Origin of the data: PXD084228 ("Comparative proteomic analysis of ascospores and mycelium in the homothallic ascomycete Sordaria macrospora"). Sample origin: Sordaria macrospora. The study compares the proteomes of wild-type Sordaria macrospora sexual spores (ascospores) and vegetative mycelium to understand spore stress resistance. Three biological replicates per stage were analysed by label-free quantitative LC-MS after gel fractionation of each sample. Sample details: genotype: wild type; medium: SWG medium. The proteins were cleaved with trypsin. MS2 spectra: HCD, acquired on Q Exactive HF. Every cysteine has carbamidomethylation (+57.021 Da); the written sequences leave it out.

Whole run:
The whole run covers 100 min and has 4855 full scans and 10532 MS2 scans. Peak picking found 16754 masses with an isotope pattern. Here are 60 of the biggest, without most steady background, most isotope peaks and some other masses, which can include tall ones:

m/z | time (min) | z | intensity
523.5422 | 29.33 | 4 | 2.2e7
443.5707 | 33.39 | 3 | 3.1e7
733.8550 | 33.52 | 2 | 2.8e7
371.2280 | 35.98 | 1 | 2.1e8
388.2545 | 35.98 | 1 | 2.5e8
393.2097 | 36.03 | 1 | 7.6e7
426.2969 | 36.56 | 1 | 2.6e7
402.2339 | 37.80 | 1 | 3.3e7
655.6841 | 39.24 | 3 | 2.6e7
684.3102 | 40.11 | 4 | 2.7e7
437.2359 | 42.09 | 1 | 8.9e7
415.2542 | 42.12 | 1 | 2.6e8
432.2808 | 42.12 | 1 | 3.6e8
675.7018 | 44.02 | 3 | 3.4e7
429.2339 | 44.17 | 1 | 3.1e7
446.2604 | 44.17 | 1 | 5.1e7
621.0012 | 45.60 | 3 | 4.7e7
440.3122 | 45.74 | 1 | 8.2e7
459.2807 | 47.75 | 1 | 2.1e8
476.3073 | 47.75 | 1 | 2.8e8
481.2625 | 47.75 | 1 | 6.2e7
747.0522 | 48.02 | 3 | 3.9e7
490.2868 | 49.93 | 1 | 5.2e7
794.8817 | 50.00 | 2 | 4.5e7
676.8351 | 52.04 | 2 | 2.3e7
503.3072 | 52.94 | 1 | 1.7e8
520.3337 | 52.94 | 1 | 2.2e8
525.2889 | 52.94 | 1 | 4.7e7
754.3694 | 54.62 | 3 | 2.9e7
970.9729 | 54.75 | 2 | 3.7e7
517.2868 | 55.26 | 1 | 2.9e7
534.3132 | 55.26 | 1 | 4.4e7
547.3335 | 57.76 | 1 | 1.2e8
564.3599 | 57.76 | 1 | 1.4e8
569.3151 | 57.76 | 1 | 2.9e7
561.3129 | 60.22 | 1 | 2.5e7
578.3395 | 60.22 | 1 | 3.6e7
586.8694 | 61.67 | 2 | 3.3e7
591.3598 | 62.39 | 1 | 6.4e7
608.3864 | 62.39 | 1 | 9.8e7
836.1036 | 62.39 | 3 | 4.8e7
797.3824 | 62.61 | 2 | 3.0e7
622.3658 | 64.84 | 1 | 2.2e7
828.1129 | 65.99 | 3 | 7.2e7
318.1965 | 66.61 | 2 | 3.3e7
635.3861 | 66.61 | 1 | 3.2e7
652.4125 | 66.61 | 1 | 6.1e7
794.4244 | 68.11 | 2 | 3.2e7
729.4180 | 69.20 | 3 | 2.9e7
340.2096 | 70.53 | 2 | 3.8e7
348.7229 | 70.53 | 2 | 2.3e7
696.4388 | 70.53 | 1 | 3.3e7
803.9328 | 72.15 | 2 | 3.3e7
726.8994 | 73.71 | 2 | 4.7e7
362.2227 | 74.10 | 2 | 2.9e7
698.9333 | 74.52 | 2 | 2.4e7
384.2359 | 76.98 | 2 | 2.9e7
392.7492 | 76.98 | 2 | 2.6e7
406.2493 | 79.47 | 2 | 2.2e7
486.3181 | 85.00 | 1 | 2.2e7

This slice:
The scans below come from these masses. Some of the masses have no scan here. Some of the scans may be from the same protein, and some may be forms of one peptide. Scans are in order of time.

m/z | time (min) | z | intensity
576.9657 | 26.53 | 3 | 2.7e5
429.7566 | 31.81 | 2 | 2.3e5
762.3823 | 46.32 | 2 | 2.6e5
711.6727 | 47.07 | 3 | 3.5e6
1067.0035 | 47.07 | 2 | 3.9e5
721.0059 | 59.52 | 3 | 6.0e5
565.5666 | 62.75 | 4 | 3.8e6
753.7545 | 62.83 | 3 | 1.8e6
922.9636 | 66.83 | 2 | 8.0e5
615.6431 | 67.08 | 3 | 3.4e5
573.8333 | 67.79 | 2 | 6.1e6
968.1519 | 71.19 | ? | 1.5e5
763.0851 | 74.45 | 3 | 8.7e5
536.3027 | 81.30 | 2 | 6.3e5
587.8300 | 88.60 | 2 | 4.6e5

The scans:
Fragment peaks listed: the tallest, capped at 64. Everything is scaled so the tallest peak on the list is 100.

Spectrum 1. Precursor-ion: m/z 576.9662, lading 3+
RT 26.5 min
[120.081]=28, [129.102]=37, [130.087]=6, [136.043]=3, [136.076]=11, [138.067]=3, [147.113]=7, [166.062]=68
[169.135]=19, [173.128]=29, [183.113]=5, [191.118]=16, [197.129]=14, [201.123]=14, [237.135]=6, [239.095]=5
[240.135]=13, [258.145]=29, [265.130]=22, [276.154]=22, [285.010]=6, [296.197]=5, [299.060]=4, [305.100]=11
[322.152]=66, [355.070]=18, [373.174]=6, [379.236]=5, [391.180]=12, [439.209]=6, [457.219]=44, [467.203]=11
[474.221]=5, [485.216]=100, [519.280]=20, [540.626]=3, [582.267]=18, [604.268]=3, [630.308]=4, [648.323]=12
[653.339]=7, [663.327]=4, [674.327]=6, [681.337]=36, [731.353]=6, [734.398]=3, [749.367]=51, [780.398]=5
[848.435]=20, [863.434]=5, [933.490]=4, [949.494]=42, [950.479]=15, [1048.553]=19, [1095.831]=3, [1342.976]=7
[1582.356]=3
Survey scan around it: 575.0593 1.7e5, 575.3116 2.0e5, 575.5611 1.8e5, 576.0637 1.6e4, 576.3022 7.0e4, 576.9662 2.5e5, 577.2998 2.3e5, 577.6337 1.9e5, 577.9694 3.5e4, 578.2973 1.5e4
Ions assigned: 147.113: y1 | 276.154: y2 | 391.180: y3 | 519.280: y4 | 648.323: y5 | 749.367: y6 | 848.435: y7 | 949.494: y8 | 1048.553: y9 | 166.062: b1 | 265.130: b2 | 322.152: b3 | 485.216: b4 | 582.267: b5 | 681.337: b6 | 780.398: b7 | 129.102: y1-H2O | 130.087: y1-NH3 | 258.145: y2-H2O | 373.174: y3-H2O | 630.308: y5-H2O | 731.353: y6-H2O | 467.203: b4-H2O | 663.327: b6-H2O | 863.434: b8-H2O | 138.067: a1 | 237.135: a2 | 457.219: a4 | 653.339: a6 | 169.135: int PV-CO | 173.128: int VT-CO | 183.113: int VT-H2O | 197.129: int PV | 201.123: int VT | 296.197: int PVV | 474.221: int TEKD | 136.076: imm(Y)
Best hit: [Formyl]-HVGYPVVTVTEKDEK (confidence 90%)
From: Aminopeptidase (SMACR_00380, A0A8S8ZP02)

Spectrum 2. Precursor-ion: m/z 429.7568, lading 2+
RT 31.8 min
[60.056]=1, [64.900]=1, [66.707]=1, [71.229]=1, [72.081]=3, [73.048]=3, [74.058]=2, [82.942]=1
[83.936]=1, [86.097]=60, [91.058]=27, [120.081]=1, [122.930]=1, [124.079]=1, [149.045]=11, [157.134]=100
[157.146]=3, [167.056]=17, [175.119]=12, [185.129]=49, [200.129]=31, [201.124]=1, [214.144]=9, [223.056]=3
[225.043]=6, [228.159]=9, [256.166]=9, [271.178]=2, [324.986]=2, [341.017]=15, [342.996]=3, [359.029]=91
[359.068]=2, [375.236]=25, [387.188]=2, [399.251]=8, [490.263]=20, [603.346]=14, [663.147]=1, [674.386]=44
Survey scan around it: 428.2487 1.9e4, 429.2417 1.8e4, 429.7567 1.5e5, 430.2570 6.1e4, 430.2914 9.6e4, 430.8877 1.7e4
Ions assigned: 175.119: y1 | 375.236: y3 | 490.263: y4 | 603.346: y5 | 674.386: y6 | 185.129: b2 | 256.166: b3 | 271.178: y2-NH3 | 157.134: a2 | 201.124: int SL | 387.188: int ALDS | 86.097: imm(L/I)
Best hit: ALALDSLR (confidence 99%)
From: Aminopeptidase (SMACR_00380, A0A8S8ZP02)

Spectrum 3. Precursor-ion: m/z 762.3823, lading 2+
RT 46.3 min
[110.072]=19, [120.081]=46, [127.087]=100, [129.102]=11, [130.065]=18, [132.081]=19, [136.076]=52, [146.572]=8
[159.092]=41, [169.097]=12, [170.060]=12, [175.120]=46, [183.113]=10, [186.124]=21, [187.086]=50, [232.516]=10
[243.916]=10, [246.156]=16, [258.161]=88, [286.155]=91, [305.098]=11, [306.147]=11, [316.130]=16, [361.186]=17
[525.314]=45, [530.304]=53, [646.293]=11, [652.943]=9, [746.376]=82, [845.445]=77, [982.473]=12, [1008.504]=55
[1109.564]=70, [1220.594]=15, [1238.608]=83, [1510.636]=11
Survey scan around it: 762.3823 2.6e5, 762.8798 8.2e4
Ions assigned: 175.120: y1 | 530.304: y4 | 746.376: y6 | 845.445: y7 | 1008.504: y8 | 1109.564: y9 | 1238.608: y10 | 286.155: b2 | 1220.594: y10-H2O | 258.161: a2 | 316.130: int WE | 136.076: imm(Y) | 159.092: imm(W)
Best hit: VWETYVTDNLQR (confidence 98%)
From: Aminopeptidase (SMACR_00380, A0A8S8ZP02)

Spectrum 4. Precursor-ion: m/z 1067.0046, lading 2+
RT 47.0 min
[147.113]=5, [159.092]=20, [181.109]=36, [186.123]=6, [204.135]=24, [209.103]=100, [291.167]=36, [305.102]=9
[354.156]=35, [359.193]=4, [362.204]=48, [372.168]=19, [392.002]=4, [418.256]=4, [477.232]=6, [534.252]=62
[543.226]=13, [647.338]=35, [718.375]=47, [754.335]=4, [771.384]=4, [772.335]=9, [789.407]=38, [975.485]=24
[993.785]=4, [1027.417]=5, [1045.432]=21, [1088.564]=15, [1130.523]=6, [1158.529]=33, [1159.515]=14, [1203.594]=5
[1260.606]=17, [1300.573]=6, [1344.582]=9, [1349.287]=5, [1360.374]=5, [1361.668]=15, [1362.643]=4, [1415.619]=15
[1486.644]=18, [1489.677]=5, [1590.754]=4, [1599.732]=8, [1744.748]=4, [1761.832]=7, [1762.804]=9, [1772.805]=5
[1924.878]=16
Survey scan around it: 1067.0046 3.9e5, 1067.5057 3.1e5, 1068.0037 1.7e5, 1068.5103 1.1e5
Ions assigned: 147.113: y1 | 204.135: y2 | 291.167: y3 | 362.204: y4 | 477.232: y5 | 534.252: y6 | 647.338: y7 | 718.375: y8 | 789.407: y9 | 975.485: y10 | 1088.564: y11 | 1203.594: y12 | 1260.606: y13 | 1361.668: y14 | 1590.754: y16 | 1761.832: y18 | 1924.878: y19 | 209.103: b2 | 372.168: b3 | 543.226: b5 | 772.335: b7 | 1045.432: b10 | 1158.529: b11 | 1344.582: b12 | 1415.619: b13 | 1486.644: b14 | 1599.732: b15 | 186.123: y2-H2O | 354.156: b3-H2O | 754.335: b7-H2O | 1027.417: b10-H2O | 181.109: a2 | 1130.523: a11 | 159.092: imm(W)
Best hit: HAYGNTQTGDLWAALGDASGK (confidence 99%)
From: Aminopeptidase (SMACR_00380, A0A8S8ZP02)

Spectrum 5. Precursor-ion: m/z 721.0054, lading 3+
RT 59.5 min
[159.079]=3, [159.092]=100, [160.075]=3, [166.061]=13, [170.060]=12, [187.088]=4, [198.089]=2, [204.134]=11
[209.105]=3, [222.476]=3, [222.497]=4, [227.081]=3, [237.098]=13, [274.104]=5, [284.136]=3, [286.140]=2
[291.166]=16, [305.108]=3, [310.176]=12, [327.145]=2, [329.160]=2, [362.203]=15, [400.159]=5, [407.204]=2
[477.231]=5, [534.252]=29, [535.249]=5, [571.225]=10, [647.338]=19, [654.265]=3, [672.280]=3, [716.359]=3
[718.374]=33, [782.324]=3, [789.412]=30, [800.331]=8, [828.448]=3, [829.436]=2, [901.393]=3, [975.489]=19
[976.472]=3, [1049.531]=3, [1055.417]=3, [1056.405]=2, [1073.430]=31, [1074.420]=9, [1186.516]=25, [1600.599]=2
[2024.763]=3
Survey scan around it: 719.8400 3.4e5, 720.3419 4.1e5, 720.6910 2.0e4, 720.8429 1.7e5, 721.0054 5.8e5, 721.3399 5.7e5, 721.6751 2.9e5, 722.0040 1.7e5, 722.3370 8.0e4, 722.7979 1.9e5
Compared with scan 4, the neutral mass is about 28.00 Da heavier. The peaks in common include that scan's y3, y4, y5, y6, y7, y8, y9 and y10. Moved by the same mass: scan 4's b2 to 237.098, b3 to 400.159, b5 to 571.225, b7 to 800.331, b10 to 1073.430.
Ions assigned: 204.134: y2 | 291.166: y3 | 362.203: y4 | 477.231: y5 | 534.252: y6 | 647.338: y7 | 718.374: y8 | 789.412: y9 | 975.489: y10 | 166.061: b1 | 237.098: b2 | 400.159: b3 | 571.225: b5 | 672.280: b6 | 800.331: b7 | 1073.430: b10 | 1186.516: b11 | 654.265: b6-H2O | 782.324: b7-H2O | 1055.417: b10-H2O | 1056.405: b10-NH3 | 209.105: a2 | 274.104: int TGD | 286.140: int GDL | 329.160: int WAA | 159.092: imm(W)
Best hit: [Formyl]-HAYGNTQTGDLWAALGDASGK (confidence 75%); else something unlisted (confidence 25%)
From: Aminopeptidase (SMACR_00380, A0A8S8ZP02), if the peptide is right

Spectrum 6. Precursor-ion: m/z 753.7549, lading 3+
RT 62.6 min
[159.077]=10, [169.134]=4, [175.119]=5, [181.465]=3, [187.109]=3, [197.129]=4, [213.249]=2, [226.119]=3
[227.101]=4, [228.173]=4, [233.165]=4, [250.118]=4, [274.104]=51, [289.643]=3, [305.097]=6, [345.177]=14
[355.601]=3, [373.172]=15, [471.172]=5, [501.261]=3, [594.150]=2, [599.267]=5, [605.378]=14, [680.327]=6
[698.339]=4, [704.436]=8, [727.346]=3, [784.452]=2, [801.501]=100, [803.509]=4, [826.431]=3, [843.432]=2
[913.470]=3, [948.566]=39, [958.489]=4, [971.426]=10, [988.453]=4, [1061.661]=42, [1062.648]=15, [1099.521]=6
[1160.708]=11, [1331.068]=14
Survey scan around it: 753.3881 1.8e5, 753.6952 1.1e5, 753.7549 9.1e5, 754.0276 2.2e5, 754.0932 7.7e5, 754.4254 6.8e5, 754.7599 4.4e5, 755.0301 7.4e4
Ions assigned: 175.119: y1 | 605.378: y5 | 704.436: y6 | 801.501: y7 | 948.566: y8 | 1061.661: y9 | 1160.708: y10 | 159.077: b2 | 274.104: b3 | 373.172: b4 | 501.261: b5 | 971.426: b9 | 1099.521: b10 | 345.177: a4 | 169.134: int PV-CO | 197.129: int PV | 227.101: int PE | 471.172: int PEED | 599.267: int PEEDK | 698.339: int PEEDKV
Best hit: TGDVKPEEDKVLFPVFLGLR (confidence 99%)
From: Aminopeptidase (SMACR_00380, A0A8S8ZP02)

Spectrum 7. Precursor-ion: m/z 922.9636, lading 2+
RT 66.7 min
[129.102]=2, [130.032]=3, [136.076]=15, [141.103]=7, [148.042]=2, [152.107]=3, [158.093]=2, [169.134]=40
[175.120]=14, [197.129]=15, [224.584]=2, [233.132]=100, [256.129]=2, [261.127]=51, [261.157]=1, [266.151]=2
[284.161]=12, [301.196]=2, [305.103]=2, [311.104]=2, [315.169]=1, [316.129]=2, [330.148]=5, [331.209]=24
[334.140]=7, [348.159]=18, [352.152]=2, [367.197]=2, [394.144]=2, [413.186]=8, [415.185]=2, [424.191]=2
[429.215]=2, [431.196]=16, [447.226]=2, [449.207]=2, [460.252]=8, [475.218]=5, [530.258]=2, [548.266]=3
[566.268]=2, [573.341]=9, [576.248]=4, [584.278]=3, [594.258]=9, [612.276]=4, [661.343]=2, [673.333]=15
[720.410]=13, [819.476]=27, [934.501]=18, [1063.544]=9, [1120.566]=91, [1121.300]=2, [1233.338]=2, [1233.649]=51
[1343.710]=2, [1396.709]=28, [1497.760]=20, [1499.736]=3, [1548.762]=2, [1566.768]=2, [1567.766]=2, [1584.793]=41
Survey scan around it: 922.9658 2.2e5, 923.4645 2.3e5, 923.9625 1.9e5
Ions assigned: 175.120: y1 | 331.209: y3 | 460.252: y4 | 573.341: y5 | 720.410: y6 | 819.476: y7 | 934.501: y8 | 1063.544: y9 | 1120.566: y10 | 1233.649: y11 | 1396.709: y12 | 1497.760: y13 | 1584.793: y14 | 261.127: b2 | 348.159: b3 | 449.207: b4 | 612.276: b5 | 158.093: y1-NH3 | 1567.766: y14-NH3 | 197.129: b2-CH4SO | 284.161: b3-CH4SO | 330.148: b3-H2O | 431.196: b4-H2O | 594.258: b5-H2O | 233.132: a2 | 584.278: a5 | 334.140: int STY-H2O | 352.152: int STY | 415.185: int LGED | 447.226: int FLEG | 136.076: imm(Y)
Best hit: M[Oxidation]ISTYLGEDVFLEGVR (confidence 99%)
From: Aminopeptidase (SMACR_00380, A0A8S8ZP02)

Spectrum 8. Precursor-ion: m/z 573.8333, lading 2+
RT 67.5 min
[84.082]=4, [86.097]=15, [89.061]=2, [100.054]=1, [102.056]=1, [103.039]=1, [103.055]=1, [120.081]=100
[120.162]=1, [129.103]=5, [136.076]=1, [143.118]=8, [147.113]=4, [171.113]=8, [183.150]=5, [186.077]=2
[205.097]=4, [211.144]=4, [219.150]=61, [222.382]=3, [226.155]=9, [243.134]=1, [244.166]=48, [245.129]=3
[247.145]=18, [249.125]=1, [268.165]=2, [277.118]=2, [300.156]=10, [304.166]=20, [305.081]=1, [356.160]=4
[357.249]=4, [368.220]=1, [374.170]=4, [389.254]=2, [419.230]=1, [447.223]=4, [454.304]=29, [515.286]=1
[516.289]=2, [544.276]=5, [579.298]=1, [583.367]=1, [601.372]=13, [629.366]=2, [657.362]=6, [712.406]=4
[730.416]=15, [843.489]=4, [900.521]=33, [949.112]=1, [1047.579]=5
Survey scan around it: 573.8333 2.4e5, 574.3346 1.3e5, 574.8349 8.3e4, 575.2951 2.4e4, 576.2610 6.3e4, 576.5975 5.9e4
Ions assigned: 147.113: y1 | 244.166: y2 | 357.249: y3 | 454.304: y4 | 601.372: y5 | 730.416: y6 | 900.521: y8 | 247.145: b2 | 304.166: b3 | 129.103: y1-H2O | 226.155: y2-H2O | 712.406: y6-H2O | 219.150: a2 | 143.118: int GI-CO | 171.113: int GI | 183.150: int PL-CO | 205.097: int FG | 211.144: int PL | 243.134: int IE | 245.129: int FP | 249.125: int EF-CO | 277.118: int EF | 300.156: int GIE | 356.160: int EFP-H2O | 374.170: int EFP | 447.223: int FGIE | 84.082: imm(K-NH3) | 86.097: imm(L/I) | 102.056: imm(E) | 120.081: imm(F)
Best hit: VFGIEFPLPK (confidence 99%)
From: Aminopeptidase (SMACR_00380, A0A8S8ZP02)

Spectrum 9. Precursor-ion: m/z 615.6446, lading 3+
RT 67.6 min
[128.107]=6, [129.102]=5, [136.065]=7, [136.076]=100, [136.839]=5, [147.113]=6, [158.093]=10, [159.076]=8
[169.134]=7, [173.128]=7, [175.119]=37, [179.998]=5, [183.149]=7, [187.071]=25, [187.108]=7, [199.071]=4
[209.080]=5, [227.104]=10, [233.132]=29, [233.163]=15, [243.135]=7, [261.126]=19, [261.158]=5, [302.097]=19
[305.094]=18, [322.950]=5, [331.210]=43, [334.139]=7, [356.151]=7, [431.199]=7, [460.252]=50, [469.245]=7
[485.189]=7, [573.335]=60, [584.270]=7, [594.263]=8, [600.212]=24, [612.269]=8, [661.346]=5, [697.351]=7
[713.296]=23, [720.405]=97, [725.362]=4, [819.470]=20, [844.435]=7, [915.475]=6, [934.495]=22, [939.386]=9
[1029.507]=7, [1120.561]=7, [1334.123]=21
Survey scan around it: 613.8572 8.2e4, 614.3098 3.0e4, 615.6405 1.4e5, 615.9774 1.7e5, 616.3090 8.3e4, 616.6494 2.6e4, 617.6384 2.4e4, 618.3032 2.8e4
The same neutral mass as scan 7, in a different charge state. Shared peaks include scan 7's y1, y3, y4, y5, y6, y7, y8 and y10.
Ions assigned: 175.119: y1 | 331.210: y3 | 460.252: y4 | 573.335: y5 | 720.405: y6 | 819.470: y7 | 934.495: y8 | 1120.561: y10 | 261.126: b2 | 612.269: b5 | 725.362: b6 | 158.093: y1-NH3 | 431.199: b4-H2O | 594.263: b5-H2O | 233.132: a2 | 584.270: a5 | 159.076: int GE-CO | 187.071: int GE | 233.163: int FL-CO | 243.135: int LE | 261.158: int FL | 302.097: int GED | 136.076: imm(Y)
Best hit: M[Oxidation]ISTYLGEDVFLEGVR (confidence 99%)
From: Aminopeptidase (SMACR_00380, A0A8S8ZP02)

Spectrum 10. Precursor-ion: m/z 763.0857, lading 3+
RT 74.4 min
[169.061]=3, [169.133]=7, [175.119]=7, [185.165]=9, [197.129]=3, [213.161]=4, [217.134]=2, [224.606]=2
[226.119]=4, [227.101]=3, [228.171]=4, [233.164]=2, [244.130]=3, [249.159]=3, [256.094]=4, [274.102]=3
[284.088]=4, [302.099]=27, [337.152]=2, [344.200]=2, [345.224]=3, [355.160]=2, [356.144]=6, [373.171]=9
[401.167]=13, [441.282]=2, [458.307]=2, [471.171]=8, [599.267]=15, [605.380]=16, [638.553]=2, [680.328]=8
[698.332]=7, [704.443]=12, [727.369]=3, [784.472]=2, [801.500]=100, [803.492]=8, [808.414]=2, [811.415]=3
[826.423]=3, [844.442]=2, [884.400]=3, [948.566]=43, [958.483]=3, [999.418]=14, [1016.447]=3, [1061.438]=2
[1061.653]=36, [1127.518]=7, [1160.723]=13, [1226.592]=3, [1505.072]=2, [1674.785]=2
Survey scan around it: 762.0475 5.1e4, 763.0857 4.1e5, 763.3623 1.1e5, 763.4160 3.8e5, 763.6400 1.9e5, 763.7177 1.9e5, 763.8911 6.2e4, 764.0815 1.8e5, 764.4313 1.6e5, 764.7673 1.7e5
Against scan 6, this peptide measures about 27.99 Da heavier. Recurring here: scan 6's y1, y5, y6, y7, y8, y9 and y10. Shifted by that mass: that scan's b3 to 302.099, b4 to 401.167, b9 to 999.418, b10 to 1127.518.
Ions assigned: 175.119: y1 | 345.224: y3 | 458.307: y4 | 605.380: y5 | 704.443: y6 | 801.500: y7 | 948.566: y8 | 1061.653: y9 | 1160.723: y10 | 302.099: b3 | 401.167: b4 | 884.400: b8 | 999.418: b9 | 1127.518: b10 | 1226.592: b11 | 441.282: y4-NH3 | 784.472: y7-NH3 | 169.061: b2-H2O | 284.088: b3-H2O | 274.102: a3 | 373.171: a4 | 169.133: int PV-CO | 185.165: int VL-CO | 197.129: int PV | 213.161: int VL | 227.101: int PE | 228.171: int VK | 244.130: int DK | 356.144: int PEE | 471.171: int PEED | 599.267: int PEEDK | 698.332: int PEEDKV
Best hit: [Formyl]-TGDVKPEEDKVLFPVFLGLR (confidence 85%); else something unlisted (confidence 15%)
From: Aminopeptidase (SMACR_00380, A0A8S8ZP02)

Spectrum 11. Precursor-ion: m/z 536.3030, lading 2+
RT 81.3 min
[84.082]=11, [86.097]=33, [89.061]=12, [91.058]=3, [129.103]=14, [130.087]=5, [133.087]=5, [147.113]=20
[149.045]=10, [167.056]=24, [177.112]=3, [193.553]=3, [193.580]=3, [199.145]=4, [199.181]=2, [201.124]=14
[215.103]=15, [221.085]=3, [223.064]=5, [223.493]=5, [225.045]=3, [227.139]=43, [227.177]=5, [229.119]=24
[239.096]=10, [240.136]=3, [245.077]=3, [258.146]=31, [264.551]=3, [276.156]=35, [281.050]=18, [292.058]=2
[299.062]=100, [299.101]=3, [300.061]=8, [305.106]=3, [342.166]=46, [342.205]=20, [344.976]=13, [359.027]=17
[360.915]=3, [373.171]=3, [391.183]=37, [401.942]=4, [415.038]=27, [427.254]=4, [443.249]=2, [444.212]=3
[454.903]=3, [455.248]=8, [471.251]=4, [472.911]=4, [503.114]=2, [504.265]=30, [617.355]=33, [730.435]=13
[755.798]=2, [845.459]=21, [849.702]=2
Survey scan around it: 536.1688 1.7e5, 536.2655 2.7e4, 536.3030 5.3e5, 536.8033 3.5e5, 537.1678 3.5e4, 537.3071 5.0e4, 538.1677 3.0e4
Ions assigned: 147.113: y1 | 276.156: y2 | 391.183: y3 | 504.265: y4 | 617.355: y5 | 730.435: y6 | 845.459: y7 | 227.139: b2 | 342.166: b3 | 455.248: b4 | 129.103: y1-H2O | 130.087: y1-NH3 | 258.146: y2-H2O | 373.171: y3-H2O | 199.145: a2 | 427.254: a4 | 199.181: int LL-CO | 201.124: int DL-CO | 215.103: int VD | 227.177: int LL | 229.119: int DL | 245.077: int DE | 342.205: int DLL | 84.082: imm(K-NH3) | 86.097: imm(L/I)
Best hit: [Formyl]-VVDLLLDEK (confidence 90%)
From: Aminopeptidase (SMACR_00380, A0A8S8ZP02)

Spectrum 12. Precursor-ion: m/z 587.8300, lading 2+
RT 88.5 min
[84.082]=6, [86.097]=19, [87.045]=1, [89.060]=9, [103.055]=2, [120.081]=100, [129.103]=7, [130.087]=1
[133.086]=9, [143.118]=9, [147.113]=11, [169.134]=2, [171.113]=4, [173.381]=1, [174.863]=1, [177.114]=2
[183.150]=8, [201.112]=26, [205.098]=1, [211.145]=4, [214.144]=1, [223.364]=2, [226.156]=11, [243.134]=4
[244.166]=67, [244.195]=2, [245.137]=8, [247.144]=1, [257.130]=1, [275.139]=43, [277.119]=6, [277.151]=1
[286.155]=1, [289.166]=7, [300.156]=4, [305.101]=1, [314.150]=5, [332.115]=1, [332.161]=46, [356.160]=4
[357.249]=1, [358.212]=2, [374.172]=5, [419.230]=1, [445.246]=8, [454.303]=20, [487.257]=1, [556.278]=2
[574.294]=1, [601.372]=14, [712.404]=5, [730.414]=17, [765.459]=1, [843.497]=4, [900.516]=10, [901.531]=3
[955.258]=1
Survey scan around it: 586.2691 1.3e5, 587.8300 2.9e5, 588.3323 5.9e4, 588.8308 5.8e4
Against scan 8, the neutral mass is about 27.99 Da heavier. Shared peaks include scan 8's y1, y2, y3, y4, y5, y6 and y8. Moved by the same mass: scan 8's b2 to 275.139, b3 to 332.161.
Ions assigned: 147.113: y1 | 244.166: y2 | 357.249: y3 | 454.303: y4 | 601.372: y5 | 730.414: y6 | 843.497: y7 | 900.516: y8 | 275.139: b2 | 332.161: b3 | 445.246: b4 | 129.103: y1-H2O | 130.087: y1-NH3 | 226.156: y2-H2O | 712.404: y6-H2O | 257.130: b2-H2O | 314.150: b3-H2O | 556.278: b5-H2O | 247.144: a2 | 143.118: int GI-CO | 171.113: int GI | 183.150: int PL-CO | 205.098: int FG | 211.145: int PL | 243.134: int IE | 277.119: int EF | 300.156: int GIE | 356.160: int EFP-H2O | 358.212: int FPL | 374.172: int EFP | 487.257: int IEFP | 84.082: imm(K-NH3) | 86.097: imm(L/I) | 120.081: imm(F)
Best hit: [Formyl]-VFGIEFPLPK (confidence 85%); else something unlisted (confidence 15%)
From: Aminopeptidase (SMACR_00380, A0A8S8ZP02)

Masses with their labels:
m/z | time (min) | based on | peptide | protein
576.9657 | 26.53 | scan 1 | [Formyl]-HVGYPVVTVTEKDEK | Aminopeptidase (A0A8S8ZP02)
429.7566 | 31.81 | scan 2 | ALALDSLR | Aminopeptidase (A0A8S8ZP02)
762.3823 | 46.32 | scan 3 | VWETYVTDNLQR | Aminopeptidase (A0A8S8ZP02)
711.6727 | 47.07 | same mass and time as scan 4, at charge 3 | HAYGNTQTGDLWAALGDASGK | Aminopeptidase (A0A8S8ZP02)
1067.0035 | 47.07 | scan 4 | HAYGNTQTGDLWAALGDASGK | Aminopeptidase (A0A8S8ZP02)
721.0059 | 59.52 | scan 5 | [Formyl]-HAYGNTQTGDLWAALGDASGK (uncertain) | Aminopeptidase (A0A8S8ZP02), if the peptide is right
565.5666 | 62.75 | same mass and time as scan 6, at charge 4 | TGDVKPEEDKVLFPVFLGLR | Aminopeptidase (A0A8S8ZP02)
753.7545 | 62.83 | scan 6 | TGDVKPEEDKVLFPVFLGLR | Aminopeptidase (A0A8S8ZP02)
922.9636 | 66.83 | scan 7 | M[Oxidation]ISTYLGEDVFLEGVR | Aminopeptidase (A0A8S8ZP02)
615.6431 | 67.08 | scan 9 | M[Oxidation]ISTYLGEDVFLEGVR | Aminopeptidase (A0A8S8ZP02)
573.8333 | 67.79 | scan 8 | VFGIEFPLPK | Aminopeptidase (A0A8S8ZP02)
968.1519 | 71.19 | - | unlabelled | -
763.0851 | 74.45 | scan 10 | [Formyl]-TGDVKPEEDKVLFPVFLGLR | Aminopeptidase (A0A8S8ZP02)
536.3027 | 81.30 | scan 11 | [Formyl]-VVDLLLDEK | Aminopeptidase (A0A8S8ZP02)
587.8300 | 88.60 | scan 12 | [Formyl]-VFGIEFPLPK | Aminopeptidase (A0A8S8ZP02)

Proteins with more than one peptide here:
- Scans 1, 2, 3, 4, 6, 7, 8, 9, 10, 11 and 12: 8 peptides of Aminopeptidase (SMACR_00380, A0A8S8ZP02). These scans cover residues 356-365, 389-397, 456-475, 508-523, 529-549, 561-575 and 587-606 of its 972 residues. Scan 5 may belong here too.